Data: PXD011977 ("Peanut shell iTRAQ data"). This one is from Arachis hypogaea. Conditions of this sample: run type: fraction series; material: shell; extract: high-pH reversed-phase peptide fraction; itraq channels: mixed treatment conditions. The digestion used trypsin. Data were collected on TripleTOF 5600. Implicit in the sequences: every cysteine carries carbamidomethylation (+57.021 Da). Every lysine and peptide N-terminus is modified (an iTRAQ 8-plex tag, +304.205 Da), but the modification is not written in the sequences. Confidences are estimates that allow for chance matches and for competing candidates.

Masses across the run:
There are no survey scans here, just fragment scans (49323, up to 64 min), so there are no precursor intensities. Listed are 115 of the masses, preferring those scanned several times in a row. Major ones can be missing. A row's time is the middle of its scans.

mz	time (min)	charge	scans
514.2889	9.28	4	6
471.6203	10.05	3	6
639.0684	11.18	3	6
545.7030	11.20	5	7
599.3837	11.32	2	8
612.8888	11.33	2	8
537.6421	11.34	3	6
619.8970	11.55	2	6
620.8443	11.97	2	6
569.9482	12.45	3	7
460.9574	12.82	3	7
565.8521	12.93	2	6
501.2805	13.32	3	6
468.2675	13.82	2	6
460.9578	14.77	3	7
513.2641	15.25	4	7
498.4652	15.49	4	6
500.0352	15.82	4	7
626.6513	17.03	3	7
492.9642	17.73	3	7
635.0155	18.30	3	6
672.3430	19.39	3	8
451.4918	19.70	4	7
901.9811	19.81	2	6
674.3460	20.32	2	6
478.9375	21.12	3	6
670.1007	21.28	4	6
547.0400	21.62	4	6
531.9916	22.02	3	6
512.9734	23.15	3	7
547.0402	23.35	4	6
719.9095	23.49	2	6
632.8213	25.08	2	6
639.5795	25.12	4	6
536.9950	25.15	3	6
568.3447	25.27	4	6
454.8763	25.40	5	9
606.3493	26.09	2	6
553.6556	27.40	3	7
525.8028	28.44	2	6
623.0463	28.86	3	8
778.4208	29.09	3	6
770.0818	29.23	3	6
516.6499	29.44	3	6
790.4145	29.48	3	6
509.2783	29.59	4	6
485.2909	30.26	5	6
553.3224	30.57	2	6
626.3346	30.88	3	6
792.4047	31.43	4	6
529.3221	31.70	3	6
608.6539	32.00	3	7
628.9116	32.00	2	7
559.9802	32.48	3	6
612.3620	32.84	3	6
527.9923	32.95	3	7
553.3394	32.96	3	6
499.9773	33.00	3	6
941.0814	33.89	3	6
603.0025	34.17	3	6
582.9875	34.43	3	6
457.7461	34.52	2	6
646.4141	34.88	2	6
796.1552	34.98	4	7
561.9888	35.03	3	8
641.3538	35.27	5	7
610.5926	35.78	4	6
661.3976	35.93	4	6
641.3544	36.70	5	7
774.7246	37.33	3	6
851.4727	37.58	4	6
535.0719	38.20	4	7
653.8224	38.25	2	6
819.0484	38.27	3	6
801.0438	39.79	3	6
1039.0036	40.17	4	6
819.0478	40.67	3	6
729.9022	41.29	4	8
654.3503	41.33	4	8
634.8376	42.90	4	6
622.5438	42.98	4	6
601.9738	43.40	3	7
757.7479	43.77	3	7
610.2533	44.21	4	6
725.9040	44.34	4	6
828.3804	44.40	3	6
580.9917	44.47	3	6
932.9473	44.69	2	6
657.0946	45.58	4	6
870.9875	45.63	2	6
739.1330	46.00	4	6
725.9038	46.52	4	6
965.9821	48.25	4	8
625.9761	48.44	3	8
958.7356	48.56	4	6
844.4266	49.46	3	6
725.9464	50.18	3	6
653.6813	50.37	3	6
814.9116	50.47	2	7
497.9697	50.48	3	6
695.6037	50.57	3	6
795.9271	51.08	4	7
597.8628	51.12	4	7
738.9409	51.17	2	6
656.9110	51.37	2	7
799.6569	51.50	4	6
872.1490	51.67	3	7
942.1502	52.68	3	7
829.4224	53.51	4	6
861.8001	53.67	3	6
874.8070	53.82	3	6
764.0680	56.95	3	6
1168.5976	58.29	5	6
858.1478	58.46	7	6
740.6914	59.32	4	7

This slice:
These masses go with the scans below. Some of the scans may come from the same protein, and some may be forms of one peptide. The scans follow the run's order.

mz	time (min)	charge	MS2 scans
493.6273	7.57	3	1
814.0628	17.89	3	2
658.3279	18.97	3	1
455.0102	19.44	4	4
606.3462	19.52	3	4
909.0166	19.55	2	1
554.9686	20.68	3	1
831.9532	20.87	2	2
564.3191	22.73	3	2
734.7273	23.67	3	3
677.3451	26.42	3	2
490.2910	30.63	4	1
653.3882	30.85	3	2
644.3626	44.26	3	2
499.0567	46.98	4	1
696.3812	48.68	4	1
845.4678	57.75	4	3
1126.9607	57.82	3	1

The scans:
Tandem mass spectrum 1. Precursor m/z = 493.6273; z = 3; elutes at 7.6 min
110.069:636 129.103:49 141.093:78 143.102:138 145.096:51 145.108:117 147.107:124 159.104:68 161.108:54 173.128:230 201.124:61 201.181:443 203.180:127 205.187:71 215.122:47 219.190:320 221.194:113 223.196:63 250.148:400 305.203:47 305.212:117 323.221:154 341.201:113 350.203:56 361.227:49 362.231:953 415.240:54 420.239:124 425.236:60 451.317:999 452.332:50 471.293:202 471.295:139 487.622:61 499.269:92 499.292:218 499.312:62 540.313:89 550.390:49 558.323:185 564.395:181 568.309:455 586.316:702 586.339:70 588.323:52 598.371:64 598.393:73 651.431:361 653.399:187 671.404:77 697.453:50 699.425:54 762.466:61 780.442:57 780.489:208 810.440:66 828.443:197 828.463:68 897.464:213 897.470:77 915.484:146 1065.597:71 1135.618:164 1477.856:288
Rank 1: GHSLESIK
How sure: confident
Peak annotations:
451.317 y1
362.231 b1
586.316 b3
110.069 H immonium
568.309 b3-H2O
250.148 b2++
651.431 y3
173.128 internal SL-CO
499.292 b2
780.489 y4
828.443 b5
558.323 a3
564.395 y2
915.484 b6
471.295 a2
305.212 tag ion
341.201 b4-H2O++
897.470 b6-H2O
810.440 b5-H2O
201.124 internal SL
487.622 precursor-H2O+++
762.466 y4-H2O
350.203 b4++

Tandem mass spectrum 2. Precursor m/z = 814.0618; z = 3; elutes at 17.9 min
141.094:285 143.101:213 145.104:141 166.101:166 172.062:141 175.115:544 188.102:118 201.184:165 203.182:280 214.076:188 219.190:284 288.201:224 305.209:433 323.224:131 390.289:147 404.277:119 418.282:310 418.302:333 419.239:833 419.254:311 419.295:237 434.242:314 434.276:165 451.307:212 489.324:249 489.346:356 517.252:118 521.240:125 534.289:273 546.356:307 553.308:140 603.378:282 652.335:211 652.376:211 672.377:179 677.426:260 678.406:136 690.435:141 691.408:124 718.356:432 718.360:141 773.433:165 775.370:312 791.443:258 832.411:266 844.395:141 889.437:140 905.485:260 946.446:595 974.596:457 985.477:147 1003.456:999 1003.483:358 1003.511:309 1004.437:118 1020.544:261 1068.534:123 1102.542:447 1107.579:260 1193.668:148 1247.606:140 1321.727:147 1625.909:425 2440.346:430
Rank 1: LAGGSTGGN[Deamidated]SSGSVGGGGGPSN[Deamidated]MLR
How sure: fairly confident
Could also be: LAGGSTGGNSSGSVGGGGGPSN[Deamidated]MLR as its M+1 isotope - doubtful
The 1 Da shift has two readings: isotope or deamidation.
Peak annotations (best match):
1003.456 y11
419.239 y3
946.446 y10
1102.542 y12
718.356 y6
418.302 b1
775.370 y7
1003.511 b9-NH3
546.356 b3
603.378 b4
832.411 y8
1020.544 b9
905.485 b8
1107.579 b10
791.443 b6
288.201 y2
773.433 b6-H2O
889.437 y9
517.252 y4-NH3

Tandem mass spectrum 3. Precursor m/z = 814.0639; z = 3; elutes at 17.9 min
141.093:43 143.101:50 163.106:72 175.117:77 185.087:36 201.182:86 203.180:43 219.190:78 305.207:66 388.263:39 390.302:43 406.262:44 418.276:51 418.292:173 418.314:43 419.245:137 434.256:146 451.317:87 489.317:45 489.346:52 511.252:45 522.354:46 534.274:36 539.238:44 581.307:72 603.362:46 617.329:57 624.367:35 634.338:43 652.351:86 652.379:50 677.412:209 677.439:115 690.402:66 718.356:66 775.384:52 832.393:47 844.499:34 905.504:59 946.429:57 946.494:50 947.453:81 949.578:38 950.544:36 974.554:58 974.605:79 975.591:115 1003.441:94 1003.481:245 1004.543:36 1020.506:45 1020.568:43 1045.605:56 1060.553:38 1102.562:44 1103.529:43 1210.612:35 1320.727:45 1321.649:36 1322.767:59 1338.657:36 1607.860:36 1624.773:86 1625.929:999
Rank 1: LAGGSTGGNSSGSVGGGGGPSN[Deamidated]MLR as its M+1 isotope
How sure: tentative
Could also be: LAGGSTGGN[Deamidated]SSGSVGGGGGPSN[Deamidated]MLR - doubtful
The 1 Da shift has two readings: isotope or deamidation.
Peak annotations (best match):
1003.481 y11
418.292 b1
419.245 y3
175.117 y1
718.356 y6
690.402 b5
905.504 b8
946.429 y10
775.384 y7
832.393 y8
390.302 a1
534.274 y4

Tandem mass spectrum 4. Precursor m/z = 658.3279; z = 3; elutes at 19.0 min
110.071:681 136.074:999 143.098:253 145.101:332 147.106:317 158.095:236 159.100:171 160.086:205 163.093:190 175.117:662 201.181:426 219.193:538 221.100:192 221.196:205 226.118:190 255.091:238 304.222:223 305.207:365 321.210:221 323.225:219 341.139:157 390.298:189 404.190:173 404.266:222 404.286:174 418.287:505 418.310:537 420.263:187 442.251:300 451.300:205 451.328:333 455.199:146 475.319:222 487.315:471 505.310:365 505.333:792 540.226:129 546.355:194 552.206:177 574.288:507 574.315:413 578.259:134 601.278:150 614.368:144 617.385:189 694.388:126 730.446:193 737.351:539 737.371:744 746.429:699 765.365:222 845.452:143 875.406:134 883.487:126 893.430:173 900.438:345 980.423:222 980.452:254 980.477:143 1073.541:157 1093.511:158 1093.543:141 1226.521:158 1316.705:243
Rank 1: ISPQDNNYYGLNDR
How sure: confident
Peak annotations:
136.074 Y immonium
505.333 b2
175.117 y1
737.351 y6
574.288 y5
418.287 b1
487.315 b2-H2O
305.207 tag ion
900.438 y7
158.095 y1-NH3
730.446 b4
390.298 a1
404.190 y3
1226.521 y10-NH3
1073.541 b7
845.452 b5

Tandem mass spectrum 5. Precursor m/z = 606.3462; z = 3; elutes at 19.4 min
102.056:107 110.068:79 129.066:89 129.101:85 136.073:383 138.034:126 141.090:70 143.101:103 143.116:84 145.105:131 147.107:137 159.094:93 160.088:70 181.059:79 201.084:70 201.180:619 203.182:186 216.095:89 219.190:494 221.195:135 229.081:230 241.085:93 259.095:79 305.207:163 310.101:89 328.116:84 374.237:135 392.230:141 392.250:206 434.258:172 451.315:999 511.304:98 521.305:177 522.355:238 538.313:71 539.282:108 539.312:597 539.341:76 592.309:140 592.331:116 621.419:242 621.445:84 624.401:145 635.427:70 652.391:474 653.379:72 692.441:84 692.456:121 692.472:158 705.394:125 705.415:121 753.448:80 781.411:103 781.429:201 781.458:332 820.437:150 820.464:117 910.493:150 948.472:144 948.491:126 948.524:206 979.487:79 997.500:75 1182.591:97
Rank 1: SFIEESQAGIK
How sure: confident
Peak annotations:
451.315 y1
539.312 b2
652.391 b3
621.419 y3
392.250 b1
781.429 b4
521.305 b2-H2O
910.493 b5
624.401 a3
692.456 y4
102.056 E immonium
511.304 a2
979.487 b6-H2O
997.500 b6

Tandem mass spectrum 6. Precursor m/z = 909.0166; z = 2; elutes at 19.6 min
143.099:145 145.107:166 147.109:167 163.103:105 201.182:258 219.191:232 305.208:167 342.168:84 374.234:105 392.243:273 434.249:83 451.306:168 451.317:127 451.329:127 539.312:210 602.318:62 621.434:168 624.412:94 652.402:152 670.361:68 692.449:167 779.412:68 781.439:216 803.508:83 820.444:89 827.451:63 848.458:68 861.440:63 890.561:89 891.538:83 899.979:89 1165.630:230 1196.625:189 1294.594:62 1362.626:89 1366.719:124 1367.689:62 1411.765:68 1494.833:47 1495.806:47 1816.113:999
The same neutral mass as scan 5, in a different charge state and at about the same time. The peaks in common include that scan's b1, b2, b3, b4, y1, y3 and y4.
Rank 1: SFIEESQAGIK
How sure: confident
Peak annotations:
392.243 b1
1165.630 y8
781.439 b4
539.312 b2
1196.625 b8
621.434 y3
692.449 y4
652.402 b3
451.317 y1
1366.719 b10
624.412 a3
803.508 y5-NH3

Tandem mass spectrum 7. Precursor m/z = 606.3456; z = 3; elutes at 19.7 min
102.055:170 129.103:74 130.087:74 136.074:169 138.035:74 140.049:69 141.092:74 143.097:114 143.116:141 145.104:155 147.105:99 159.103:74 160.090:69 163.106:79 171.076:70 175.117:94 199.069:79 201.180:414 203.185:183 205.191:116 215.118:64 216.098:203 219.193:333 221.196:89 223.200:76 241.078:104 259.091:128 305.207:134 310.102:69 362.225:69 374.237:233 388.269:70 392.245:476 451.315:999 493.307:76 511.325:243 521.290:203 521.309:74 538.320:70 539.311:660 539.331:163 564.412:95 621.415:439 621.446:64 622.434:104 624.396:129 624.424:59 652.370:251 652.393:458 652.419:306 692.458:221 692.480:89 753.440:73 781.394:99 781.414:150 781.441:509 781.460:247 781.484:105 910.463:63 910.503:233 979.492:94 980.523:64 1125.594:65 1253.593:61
Same precursor as scan 5 and at about the same time. Recurring here: scan 5's b1, b2, b3, b4, y1, y3 and y4.
Rank 1: SFIEESQAGIK
How sure: confident
Peak annotations:
451.315 y1
539.311 b2
781.441 b4
392.245 b1
652.393 b3
621.415 y3
511.325 a2
692.458 y4
216.098 internal SQ
102.055 E immonium
624.396 a3
259.091 internal EE
564.412 y2
979.492 b6-H2O
521.309 b2-H2O
753.440 a4
1125.594 b7

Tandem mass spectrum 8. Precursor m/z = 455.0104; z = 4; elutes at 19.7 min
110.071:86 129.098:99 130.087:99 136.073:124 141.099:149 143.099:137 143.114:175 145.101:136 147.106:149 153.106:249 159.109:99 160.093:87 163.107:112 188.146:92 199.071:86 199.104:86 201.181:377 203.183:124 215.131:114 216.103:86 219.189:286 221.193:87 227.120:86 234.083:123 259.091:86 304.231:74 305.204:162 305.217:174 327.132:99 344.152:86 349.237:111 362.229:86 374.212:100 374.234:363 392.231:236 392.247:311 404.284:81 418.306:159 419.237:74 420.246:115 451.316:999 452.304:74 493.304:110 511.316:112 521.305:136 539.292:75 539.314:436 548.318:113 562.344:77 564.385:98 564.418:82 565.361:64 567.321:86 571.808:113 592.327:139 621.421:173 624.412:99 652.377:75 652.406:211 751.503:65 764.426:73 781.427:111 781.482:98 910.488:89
Same neutral mass as scan 7, at another charge and at about the same time. Recurring here: scan 7's b1, b2, b3, b4, y1 and y3.
Rank 1: SFIEESQAGIK
How sure: confident
Peak annotations:
451.316 y1
539.314 b2
392.247 b1
652.406 b3
621.421 y3
521.305 b2-H2O
511.316 a2
781.427 b4
624.412 a3
910.488 b5

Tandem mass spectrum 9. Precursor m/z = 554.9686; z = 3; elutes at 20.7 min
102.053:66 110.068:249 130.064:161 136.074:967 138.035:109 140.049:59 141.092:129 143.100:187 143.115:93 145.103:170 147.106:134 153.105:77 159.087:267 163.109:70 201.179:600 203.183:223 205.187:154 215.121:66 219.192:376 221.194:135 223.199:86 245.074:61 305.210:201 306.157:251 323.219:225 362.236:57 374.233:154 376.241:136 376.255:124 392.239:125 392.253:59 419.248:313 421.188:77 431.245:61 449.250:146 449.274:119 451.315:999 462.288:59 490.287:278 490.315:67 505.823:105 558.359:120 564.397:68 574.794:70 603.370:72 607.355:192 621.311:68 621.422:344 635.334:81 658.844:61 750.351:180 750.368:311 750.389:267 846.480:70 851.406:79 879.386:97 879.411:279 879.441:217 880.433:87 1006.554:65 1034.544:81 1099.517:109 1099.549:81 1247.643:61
Rank 1: SGWDEYGIK
How sure: confident
Peak annotations:
451.315 y1
136.074 Y immonium
621.422 y3
750.368 b4
879.411 b5
305.210 tag ion
607.355 a3
392.239 b1
635.334 b3
564.397 y2
102.053 E immonium
431.245 b2-H2O

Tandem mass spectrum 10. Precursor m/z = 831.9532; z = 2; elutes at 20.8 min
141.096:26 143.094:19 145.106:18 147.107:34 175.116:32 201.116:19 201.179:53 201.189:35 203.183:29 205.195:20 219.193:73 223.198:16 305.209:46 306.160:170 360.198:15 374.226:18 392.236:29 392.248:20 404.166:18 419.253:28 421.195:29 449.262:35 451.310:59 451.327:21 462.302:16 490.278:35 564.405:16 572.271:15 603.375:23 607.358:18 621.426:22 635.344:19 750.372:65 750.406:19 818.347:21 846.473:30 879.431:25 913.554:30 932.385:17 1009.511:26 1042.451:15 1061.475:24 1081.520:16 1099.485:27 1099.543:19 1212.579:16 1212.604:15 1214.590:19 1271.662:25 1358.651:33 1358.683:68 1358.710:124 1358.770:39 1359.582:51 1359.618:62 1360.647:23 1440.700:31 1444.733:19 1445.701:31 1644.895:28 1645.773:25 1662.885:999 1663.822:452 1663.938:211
Same neutral mass as scan 9, in a different charge state and at about the same time. The peaks in common include scan 9's b1, b3, b4, y1, y2 and y3.
Rank 1: SGWDEYGIK
How sure: fairly confident
Peak annotations:
1662.885 precursor
750.372 b4
451.310 y1
449.262 b2
1099.485 b7
879.431 b5
1271.662 y8
621.426 y3
392.248 b1
635.344 b3
607.358 a3
1212.579 b8
564.405 y2

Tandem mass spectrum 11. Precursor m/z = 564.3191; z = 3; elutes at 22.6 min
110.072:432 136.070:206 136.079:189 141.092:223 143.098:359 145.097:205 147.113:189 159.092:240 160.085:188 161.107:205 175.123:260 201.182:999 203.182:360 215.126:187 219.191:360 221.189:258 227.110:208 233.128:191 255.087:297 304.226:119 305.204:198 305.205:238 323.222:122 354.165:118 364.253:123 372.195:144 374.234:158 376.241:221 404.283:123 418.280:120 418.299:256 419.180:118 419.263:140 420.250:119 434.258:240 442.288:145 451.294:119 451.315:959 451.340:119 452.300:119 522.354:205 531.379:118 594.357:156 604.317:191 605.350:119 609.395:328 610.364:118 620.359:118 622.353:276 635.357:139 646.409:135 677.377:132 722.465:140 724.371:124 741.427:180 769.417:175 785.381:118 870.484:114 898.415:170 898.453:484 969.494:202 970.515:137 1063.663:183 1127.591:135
Rank 1: ESTFEALSAK
How sure: confident
Peak annotations:
451.315 y1
898.453 b5
609.395 y3
434.258 b1
522.354 y2
969.494 b6
305.204 y3++
604.317 b3-H2O
769.417 b4
722.465 y4
620.359 y9-H2O++

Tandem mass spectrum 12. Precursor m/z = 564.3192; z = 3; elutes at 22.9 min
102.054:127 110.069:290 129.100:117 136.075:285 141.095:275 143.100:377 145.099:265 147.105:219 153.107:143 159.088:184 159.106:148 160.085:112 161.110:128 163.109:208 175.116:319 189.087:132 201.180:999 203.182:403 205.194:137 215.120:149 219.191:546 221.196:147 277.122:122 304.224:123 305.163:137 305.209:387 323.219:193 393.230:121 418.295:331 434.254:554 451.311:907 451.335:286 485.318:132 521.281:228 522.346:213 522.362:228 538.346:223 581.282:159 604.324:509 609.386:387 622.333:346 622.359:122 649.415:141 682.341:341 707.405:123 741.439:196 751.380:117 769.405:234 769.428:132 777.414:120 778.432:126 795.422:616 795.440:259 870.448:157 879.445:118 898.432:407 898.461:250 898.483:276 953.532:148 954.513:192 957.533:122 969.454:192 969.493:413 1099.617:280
Same precursor as scan 11 and at about the same time. Shared peaks include scan 11's b1, b4, b5, b6, y1, y2 and y3.
Rank 1: ESTFEALSAK
How sure: confident
Peak annotations:
451.311 y1
434.254 b1
604.324 b3-H2O
969.493 b6
898.432 b5
305.209 tag ion
609.386 y3
622.333 b3
769.405 b4
522.362 y2
521.281 b2
870.448 a5
102.054 E immonium
751.380 b4-H2O

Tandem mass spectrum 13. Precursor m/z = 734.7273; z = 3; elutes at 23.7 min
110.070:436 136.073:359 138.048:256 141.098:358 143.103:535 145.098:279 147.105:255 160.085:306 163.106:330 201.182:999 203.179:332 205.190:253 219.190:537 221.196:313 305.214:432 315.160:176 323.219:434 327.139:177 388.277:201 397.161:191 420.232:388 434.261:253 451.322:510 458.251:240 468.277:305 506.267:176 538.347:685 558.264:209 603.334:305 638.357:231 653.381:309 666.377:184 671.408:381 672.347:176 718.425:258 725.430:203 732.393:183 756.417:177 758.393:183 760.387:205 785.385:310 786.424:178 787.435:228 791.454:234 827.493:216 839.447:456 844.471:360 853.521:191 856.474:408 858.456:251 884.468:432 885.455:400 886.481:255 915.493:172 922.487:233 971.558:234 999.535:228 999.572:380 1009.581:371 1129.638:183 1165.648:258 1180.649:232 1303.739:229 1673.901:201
Rank 1: EAPLEAASACAGVYGK
How sure: fairly confident
Peak annotations:
451.322 y1
305.214 tag ion
671.408 y3
844.471 b5
136.073 Y immonium
434.261 b1
827.493 y5
915.493 b6

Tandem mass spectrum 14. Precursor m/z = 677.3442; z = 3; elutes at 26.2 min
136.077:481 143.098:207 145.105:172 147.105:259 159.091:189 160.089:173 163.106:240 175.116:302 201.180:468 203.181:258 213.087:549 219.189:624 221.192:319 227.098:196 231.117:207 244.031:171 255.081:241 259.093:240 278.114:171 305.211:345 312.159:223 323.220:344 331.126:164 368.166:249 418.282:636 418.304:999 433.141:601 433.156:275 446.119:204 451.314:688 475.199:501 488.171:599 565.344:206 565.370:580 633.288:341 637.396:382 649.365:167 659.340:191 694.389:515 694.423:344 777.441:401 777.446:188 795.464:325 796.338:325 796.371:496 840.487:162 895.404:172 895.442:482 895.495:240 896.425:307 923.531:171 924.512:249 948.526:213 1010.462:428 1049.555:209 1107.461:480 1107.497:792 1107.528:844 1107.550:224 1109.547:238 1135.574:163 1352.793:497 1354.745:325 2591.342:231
Rank 1: IFETQPDVYNNTER
How sure: confident
Peak annotations:
418.304 b1
1107.497 y9
565.370 b2
796.371 y6
895.442 y7
136.077 Y immonium
1010.462 y8
694.423 b3
633.288 y5
795.464 b4
175.116 y1
312.159 internal PDV
777.446 b4-H2O
923.531 b5
1135.574 b7

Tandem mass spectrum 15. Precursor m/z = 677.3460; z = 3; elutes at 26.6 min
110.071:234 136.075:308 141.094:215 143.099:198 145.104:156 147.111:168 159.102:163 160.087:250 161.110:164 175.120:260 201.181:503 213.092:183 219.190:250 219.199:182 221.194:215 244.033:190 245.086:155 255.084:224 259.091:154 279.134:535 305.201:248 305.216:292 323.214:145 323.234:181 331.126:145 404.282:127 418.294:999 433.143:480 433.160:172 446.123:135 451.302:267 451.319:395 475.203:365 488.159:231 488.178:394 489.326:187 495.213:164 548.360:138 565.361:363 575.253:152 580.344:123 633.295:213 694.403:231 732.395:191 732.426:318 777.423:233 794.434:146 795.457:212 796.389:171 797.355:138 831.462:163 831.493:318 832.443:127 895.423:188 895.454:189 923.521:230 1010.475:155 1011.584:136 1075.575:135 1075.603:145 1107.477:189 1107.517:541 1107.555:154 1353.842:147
The same precursor as scan 14 and at about the same time. Shared peaks include that scan's b1, b2, b4, b5, y1, y5, y7 and y9.
Rank 1: IFETQPDVYNNTER
How sure: confident
Peak annotations:
418.294 b1
1107.517 y9
565.361 b2
136.075 Y immonium
175.120 y1
694.403 b3
923.521 b5
633.295 y5
795.457 b4
895.423 y7

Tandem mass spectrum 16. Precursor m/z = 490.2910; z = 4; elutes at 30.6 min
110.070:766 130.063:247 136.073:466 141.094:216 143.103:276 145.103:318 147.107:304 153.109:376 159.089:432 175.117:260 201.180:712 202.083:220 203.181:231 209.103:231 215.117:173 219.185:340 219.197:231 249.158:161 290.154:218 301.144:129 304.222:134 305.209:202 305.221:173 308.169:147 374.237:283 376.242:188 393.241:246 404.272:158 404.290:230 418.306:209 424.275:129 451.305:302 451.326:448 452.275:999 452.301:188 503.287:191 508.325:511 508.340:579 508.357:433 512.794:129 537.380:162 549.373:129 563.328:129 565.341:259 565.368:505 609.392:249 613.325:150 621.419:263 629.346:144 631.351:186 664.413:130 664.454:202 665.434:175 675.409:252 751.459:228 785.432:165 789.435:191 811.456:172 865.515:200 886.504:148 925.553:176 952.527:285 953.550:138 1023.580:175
Rank 1: FLVSNSAAGSVIGK
How sure: confident
Peak annotations:
452.275 b1
508.340 y2
565.368 b2
451.326 y1
952.527 b6
621.419 y3
751.459 b4
865.515 b5
1023.580 b7
537.380 a2
404.272 y5++

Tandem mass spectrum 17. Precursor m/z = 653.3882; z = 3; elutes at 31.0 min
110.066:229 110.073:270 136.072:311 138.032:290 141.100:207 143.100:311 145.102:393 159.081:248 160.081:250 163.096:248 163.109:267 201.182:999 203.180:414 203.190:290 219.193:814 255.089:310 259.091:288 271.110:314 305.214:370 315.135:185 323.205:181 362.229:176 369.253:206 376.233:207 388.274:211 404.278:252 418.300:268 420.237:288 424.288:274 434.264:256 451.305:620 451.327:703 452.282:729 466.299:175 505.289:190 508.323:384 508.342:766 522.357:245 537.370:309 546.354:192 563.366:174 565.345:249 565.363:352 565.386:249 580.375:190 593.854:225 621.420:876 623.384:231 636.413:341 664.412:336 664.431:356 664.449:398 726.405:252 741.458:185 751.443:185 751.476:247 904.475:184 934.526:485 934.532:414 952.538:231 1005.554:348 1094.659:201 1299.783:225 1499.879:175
The same neutral mass as scan 16, in a different charge state and at about the same time. The peaks in common include scan 16's b1, b2, b4, b6, y1, y2 and y3.
Rank 1: FLVSNSAAGSVIGK
How sure: confident
Peak annotations:
621.420 y3
508.342 y2
452.282 b1
451.327 y1
934.532 b6-H2O
305.214 tag ion
664.431 b3
565.363 b2
1005.554 b7-H2O
537.370 a2
424.288 a1
751.476 b4
952.538 b6

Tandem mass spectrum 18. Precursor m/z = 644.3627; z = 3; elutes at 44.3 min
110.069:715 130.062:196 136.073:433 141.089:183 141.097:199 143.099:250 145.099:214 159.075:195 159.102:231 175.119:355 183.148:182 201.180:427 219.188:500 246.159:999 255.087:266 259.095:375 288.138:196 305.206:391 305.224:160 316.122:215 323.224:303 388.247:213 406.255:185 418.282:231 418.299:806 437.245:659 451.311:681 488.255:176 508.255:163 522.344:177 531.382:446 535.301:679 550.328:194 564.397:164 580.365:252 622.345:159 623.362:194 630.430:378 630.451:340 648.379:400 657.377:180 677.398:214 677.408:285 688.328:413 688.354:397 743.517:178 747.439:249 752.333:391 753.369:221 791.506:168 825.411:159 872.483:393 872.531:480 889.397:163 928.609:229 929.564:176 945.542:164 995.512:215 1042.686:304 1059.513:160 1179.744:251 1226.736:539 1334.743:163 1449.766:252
Rank 1: ILVIEGLHPM[Oxidation]FDAR
How sure: confident
Peak annotations:
246.159 y2
418.299 b1
110.069 H immonium
531.382 b2
752.333 y6
175.119 y1
630.451 b3
1042.686 b7
1179.744 b8
995.512 y9-CH4SO
889.397 y7
508.255 y4
1059.513 y9

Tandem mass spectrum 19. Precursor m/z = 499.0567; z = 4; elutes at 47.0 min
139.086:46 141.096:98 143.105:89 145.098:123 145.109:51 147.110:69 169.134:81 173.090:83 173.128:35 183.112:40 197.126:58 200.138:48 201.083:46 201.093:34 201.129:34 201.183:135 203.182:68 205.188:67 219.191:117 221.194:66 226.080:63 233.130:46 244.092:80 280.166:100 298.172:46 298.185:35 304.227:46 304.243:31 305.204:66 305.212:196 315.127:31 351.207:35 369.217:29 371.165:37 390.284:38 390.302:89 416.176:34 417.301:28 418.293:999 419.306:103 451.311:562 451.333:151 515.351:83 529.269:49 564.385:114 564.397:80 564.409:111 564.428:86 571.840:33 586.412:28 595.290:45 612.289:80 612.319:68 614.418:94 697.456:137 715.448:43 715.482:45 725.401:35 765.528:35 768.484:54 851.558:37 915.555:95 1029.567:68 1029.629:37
Rank 1: LPVTAENISSLLK
How sure: confident
Peak annotations:
418.293 b1
451.311 y1
305.212 tag ion
697.456 b4-H2O
915.555 b6
614.418 b3
390.302 a1
515.351 b2
564.397 y2
768.484 b5-H2O
851.558 y5
416.176 internal TAEN
315.127 internal AEN
586.412 a3

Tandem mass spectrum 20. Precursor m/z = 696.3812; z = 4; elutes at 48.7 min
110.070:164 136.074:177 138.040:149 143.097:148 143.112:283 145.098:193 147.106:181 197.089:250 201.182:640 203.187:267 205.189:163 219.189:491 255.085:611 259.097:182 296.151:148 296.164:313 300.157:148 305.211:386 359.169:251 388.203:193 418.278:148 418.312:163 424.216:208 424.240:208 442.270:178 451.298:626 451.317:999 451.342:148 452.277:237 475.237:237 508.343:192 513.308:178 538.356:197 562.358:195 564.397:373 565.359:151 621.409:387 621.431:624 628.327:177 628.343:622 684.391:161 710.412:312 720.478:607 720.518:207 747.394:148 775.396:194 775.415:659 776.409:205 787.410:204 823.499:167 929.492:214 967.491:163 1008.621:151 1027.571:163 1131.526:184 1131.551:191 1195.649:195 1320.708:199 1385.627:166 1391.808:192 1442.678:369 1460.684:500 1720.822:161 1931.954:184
Rank 1: HADFPGSNN[Deamidated]GTGLFQTIVGLK
How sure: tentative
Could also be: HADFPGSN[Deamidated]NGTGLFQTIVGLK - tentative
The site of the modification is ambiguous.
Peak annotations (best match):
451.317 y1
621.431 y3
628.343 b3
720.478 y4
1460.684 b12
305.211 tag ion
564.397 y2
1442.678 b12-H2O
929.492 b6
775.396 b4
388.203 b4++
1931.954 b16-H2O
442.270 b1
513.308 b2
1385.627 b11-H2O
110.070 H immonium
1720.822 b14

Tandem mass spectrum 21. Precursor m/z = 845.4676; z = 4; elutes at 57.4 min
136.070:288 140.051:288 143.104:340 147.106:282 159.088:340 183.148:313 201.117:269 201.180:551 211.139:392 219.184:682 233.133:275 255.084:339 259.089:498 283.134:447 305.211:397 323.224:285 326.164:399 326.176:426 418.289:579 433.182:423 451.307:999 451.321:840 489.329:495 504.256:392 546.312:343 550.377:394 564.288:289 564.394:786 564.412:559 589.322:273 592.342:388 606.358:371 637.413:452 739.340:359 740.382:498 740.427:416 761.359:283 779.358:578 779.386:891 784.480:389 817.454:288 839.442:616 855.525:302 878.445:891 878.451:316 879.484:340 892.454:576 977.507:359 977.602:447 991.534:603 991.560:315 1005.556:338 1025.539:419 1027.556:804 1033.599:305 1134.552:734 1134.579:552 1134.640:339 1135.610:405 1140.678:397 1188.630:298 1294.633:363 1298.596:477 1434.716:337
Rank 1: N[Deamidated]GSSQVLQSLDPANPLLAQLGDAFSVK
How sure: fairly confident
Peak annotations:
779.386 b5
451.321 y1
1027.556 y7
991.534 b7
637.413 y3
305.211 tag ion
1140.678 y8
550.377 y2
784.480 y4
606.358 internal PANPLL
1434.716 b11
878.451 b6
855.525 y5
1188.630 b9-H2O
564.288 b3
761.359 b5-H2O

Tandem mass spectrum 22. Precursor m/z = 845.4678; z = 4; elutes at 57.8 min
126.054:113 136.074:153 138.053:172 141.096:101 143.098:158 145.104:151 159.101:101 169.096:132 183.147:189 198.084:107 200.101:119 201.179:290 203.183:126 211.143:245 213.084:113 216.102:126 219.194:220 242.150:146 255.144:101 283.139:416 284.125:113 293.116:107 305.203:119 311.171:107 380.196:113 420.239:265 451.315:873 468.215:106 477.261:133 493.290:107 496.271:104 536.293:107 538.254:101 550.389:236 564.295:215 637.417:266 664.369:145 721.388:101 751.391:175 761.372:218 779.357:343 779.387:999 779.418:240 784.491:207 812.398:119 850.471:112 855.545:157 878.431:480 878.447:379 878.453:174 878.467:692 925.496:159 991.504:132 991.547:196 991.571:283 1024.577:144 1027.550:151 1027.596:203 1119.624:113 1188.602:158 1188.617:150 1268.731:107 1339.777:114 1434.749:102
The same precursor as scan 21 and at about the same time. Shared peaks include that scan's b3, b5, b6, b7, y1, y2, y3 and y4.
Rank 1: N[Deamidated]GSSQVLQSLDPANPLLAQLGDAFSVK
How sure: confident
Peak annotations:
779.387 b5
451.315 y1
283.139 internal PAN
637.417 y3
420.239 b1
550.389 y2
761.372 b5-H2O
564.295 b3
784.491 y4
991.547 b7
751.391 a5
878.453 b6
1188.617 b9-H2O
477.261 b2
1339.777 y10
284.125 internal DPA
380.196 internal PANP
1268.731 y9
536.293 a3
1434.749 b11

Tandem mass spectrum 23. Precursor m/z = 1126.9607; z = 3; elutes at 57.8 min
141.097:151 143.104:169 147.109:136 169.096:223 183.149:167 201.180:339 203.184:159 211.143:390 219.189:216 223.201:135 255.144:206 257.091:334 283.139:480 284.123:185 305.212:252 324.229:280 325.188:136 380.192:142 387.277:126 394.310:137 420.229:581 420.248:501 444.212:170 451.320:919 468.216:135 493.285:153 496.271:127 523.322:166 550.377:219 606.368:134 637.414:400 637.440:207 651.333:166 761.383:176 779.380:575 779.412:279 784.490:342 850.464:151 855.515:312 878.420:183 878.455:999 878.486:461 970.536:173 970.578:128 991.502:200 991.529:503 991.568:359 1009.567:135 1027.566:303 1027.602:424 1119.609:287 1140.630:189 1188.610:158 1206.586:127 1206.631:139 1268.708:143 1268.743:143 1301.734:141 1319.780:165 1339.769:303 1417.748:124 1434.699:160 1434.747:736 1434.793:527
Same neutral mass as scan 22, at another charge and at about the same time. Shared peaks include that scan's b7, b11, y1, y2, y3, y4, y9 and y10.
Rank 1: N[Deamidated]GSSQVLQSLDPANPLLAQLGDAFSVK
How sure: confident
Peak annotations:
878.455 b6
451.320 y1
1434.747 b11
779.380 b5
991.529 b7
420.248 b1
283.139 internal PAN
637.414 y3
211.143 internal PL
784.490 y4
855.515 y5
1027.566 y7
1339.769 y10
1119.609 b8
324.229 internal PLL
305.212 tag ion
169.096 internal PA
550.377 y2
284.123 internal DPA
761.383 b5-H2O
970.536 y6
444.212 internal QSLD
183.149 internal PL-CO
523.322 internal PLLAQ
651.333 b4
1188.610 b9-H2O
850.464 a6
1268.708 y9
380.192 internal PANP
1206.631 b9
325.188 internal NPL
1009.567 y7-H2O

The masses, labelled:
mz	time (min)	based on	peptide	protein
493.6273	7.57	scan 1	GHSLESIK	Phosphoribulokinase (A0A444WVJ5)
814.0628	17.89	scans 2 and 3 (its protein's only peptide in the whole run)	LAGGSTGGN[Deamidated]SSGSVGGGGGPSN[Deamidated]MLR	MLO (rests on one peptide)
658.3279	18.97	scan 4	ISPQDNNYYGLNDR	K Homology domain-containing protein (A0A444XRP0)
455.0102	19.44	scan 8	SFIEESQAGIK	K Homology domain-containing protein (A0A444XRP0)
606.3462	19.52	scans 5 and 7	SFIEESQAGIK	K Homology domain-containing protein (A0A444XRP0)
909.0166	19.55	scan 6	SFIEESQAGIK	K Homology domain-containing protein (A0A444XRP0)
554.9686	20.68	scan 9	SGWDEYGIK	Rhamnogalacturonase A/B/Epimerase-like pectate lyase domain-containing protein (A0A445DCW4)
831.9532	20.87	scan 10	SGWDEYGIK	Rhamnogalacturonase A/B/Epimerase-like pectate lyase domain-containing protein (A0A445DCW4)
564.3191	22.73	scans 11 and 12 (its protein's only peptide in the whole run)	ESTFEALSAK	TIP41-like protein (A0A444XWF1) (rests on one peptide)
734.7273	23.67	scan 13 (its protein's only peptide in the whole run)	EAPLEAASACAGVYGK	Protein EXORDIUM (A0A445CG44) (rests on one peptide)
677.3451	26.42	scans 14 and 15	IFETQPDVYNNTER	Xylulose kinase (A0A445BUD3)
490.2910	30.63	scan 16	FLVSNSAAGSVIGK	K Homology domain-containing protein (A0A444XRP0)
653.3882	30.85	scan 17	FLVSNSAAGSVIGK	K Homology domain-containing protein (A0A444XRP0)
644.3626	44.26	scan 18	ILVIEGLHPM[Oxidation]FDAR	Phosphoribulokinase (A0A444WVJ5)
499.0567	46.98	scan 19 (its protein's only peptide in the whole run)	LPVTAENISSLLK	60S acidic ribosomal protein (A0A445CPM4) (rests on one peptide)
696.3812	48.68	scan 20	HADFPGSNN[Deamidated]GTGLFQTIVGLK (site uncertain)	Phosphoribulokinase (A0A444WVJ5)
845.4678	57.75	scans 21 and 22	N[Deamidated]GSSQVLQSLDPANPLLAQLGDAFSVK	Xylulose kinase (A0A445BUD3)
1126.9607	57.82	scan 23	N[Deamidated]GSSQVLQSLDPANPLLAQLGDAFSVK	Xylulose kinase (A0A445BUD3)

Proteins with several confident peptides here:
- Scans 1, 18 and 20: 3 peptides of Phosphoribulokinase (Ahy_Scaffold1g107368, A0A444WVJ5). These scans cover residues 181-194, 225-232 and 369-389 of its 411 residues.
- Scans 4, 5, 6, 7, 8, 16 and 17: 3 peptides of K Homology domain-containing protein (Ahy_A09g042730, A0A444XRP0). These scans cover residues 40-53 and 146-170 of its 336 residues.
- Scans 14, 15, 21, 22 and 23: 2 peptides of Xylulose kinase (Ahy_A08g038662, A0A445BUD3). These scans cover residues 110-136 and 183-196 of its 559 residues.